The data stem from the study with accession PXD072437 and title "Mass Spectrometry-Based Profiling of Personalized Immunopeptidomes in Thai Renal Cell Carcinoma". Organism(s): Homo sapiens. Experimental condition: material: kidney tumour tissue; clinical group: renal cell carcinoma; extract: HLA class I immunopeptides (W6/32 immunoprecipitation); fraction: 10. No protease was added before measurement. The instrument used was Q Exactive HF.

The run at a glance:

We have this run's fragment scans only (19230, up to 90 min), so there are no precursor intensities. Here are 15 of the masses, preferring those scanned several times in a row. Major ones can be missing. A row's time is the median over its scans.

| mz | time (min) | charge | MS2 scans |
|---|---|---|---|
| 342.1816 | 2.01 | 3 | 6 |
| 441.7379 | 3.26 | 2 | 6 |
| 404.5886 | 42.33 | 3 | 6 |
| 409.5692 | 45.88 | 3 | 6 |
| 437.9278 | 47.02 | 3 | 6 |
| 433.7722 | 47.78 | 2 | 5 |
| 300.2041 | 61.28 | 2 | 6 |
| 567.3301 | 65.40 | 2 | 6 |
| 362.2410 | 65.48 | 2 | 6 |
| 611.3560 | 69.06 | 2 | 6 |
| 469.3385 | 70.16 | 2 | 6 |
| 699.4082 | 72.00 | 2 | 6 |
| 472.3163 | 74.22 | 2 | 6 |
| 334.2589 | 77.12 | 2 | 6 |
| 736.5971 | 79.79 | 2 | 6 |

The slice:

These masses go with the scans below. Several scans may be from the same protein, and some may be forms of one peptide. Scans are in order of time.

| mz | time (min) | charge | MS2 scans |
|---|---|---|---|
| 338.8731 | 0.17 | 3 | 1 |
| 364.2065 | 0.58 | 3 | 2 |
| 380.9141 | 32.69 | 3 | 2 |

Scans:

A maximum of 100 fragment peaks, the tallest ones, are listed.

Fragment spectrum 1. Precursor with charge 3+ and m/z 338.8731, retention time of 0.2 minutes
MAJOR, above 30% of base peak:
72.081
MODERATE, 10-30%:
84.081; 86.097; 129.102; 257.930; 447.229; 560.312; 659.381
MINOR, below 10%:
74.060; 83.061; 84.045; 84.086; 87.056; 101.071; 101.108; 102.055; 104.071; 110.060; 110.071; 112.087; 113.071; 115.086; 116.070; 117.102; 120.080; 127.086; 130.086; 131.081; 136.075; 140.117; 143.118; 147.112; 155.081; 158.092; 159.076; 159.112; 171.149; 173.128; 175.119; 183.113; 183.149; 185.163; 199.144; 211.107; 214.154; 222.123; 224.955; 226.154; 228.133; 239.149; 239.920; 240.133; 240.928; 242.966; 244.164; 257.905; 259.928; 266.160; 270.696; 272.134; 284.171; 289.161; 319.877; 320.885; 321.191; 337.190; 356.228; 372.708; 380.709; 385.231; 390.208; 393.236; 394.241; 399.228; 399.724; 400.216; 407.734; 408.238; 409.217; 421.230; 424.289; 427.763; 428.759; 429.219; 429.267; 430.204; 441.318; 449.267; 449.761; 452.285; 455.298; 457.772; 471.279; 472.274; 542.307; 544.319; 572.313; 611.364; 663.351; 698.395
Fragment assignments: immonium V 72.081, y4 447.229, immonium L/I 86.097, immonium K-NH3 84.081, y5 560.312, y6 659.381, y8-H2O++ 449.267, y8-NH3++ 449.761, immonium Q-NH3 84.045, immonium T 74.060, y1 175.119, int(GT-CO) 131.081, immonium Q 101.071, b4 455.298, y3 390.208, b2 228.133, b3 356.228, y2 289.161, int(GT) 159.076, y4-H2O 429.219, y6-H2O++ 321.191, immonium R-NH3 112.087, immonium N 87.056, y7++ 394.241, y1-NH3 158.092, immonium K 101.108, y5-H2O 542.307, y4-NH3 430.204, b2-NH3 211.107, y2-NH3 272.134
Proposed peptide: VQKVIGTNR
Confidence in the match: 0.99
Protein: Transforming growth factor-beta-induced protein ig-h3 (TGFBI, Q15582)

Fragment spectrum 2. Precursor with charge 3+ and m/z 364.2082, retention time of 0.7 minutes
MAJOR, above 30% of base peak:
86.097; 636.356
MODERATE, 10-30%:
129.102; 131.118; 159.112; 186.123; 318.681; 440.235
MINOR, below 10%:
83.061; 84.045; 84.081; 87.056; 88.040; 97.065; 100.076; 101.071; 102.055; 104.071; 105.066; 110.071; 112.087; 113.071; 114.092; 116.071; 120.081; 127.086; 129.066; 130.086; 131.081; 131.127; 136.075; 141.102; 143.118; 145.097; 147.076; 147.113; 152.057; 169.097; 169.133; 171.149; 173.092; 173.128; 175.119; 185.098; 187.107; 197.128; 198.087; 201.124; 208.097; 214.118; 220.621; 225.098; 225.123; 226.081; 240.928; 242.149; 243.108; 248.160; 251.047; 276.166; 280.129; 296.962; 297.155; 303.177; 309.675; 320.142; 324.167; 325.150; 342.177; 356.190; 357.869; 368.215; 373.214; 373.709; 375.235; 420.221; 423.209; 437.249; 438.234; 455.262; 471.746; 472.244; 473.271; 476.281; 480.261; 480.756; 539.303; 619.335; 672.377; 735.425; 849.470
Fragment assignments: immonium L/I 86.097, y5 636.356, y5++ 318.681, int(NV-CO) 186.123, y3 440.235, y1 175.119, int(QN) 243.108, y8-NH3++ 480.756, int(VP-CO) 169.133, immonium Q-NH3 84.045, y4 539.303, immonium H 110.071, immonium Q 101.071, y2 303.177, b2 242.149, y3++ 220.621, int(NV) 214.118, y6 735.425, b2-NH3 225.123, int(VP) 197.128, y5-NH3 619.335, int(QNV) 342.177, y3-NH3 423.209, immonium N 87.056, b4 455.262, y6++ 368.215, immonium R-NH3 112.087, b3 356.190, b4-H2O 437.249, b4-NH3 438.234, y7 849.470
Proposed peptide: IQNVPVHQR
Confidence in the match: 0.99
Protein: Protein furry homolog-like (FRYL, O94915)

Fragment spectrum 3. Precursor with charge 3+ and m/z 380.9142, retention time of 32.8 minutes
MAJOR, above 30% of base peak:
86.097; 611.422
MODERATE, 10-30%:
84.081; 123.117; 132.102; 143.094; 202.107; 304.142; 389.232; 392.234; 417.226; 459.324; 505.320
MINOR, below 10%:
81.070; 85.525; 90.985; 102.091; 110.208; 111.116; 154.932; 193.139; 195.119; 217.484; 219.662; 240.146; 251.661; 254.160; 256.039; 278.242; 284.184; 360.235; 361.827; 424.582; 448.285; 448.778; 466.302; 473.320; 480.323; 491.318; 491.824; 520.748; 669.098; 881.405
Fragment assignments: immonium L/I 86.097, y5 611.422, b3 417.226, b6++ 392.234, y1 132.102, b8++ 505.320, b2 304.142, a3 389.232, b7++ 448.778, int(PR) 254.160, b2-CH4SO 240.146
Proposed peptide: M(ox)RLLPRLLL
Confidence in the match: 0.99
Protein: Translocon-associated protein subunit alpha (SSR1, P43307)

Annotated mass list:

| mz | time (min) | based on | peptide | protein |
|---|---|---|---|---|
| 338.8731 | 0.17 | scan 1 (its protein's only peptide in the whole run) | VQKVIGTNR | TGFBI (rests on one peptide) |
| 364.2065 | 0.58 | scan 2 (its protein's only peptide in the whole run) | IQNVPVHQR | FRYL (rests on one peptide) |
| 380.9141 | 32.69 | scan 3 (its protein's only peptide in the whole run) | M(ox)RLLPRLLL | SSR1 (rests on one peptide) |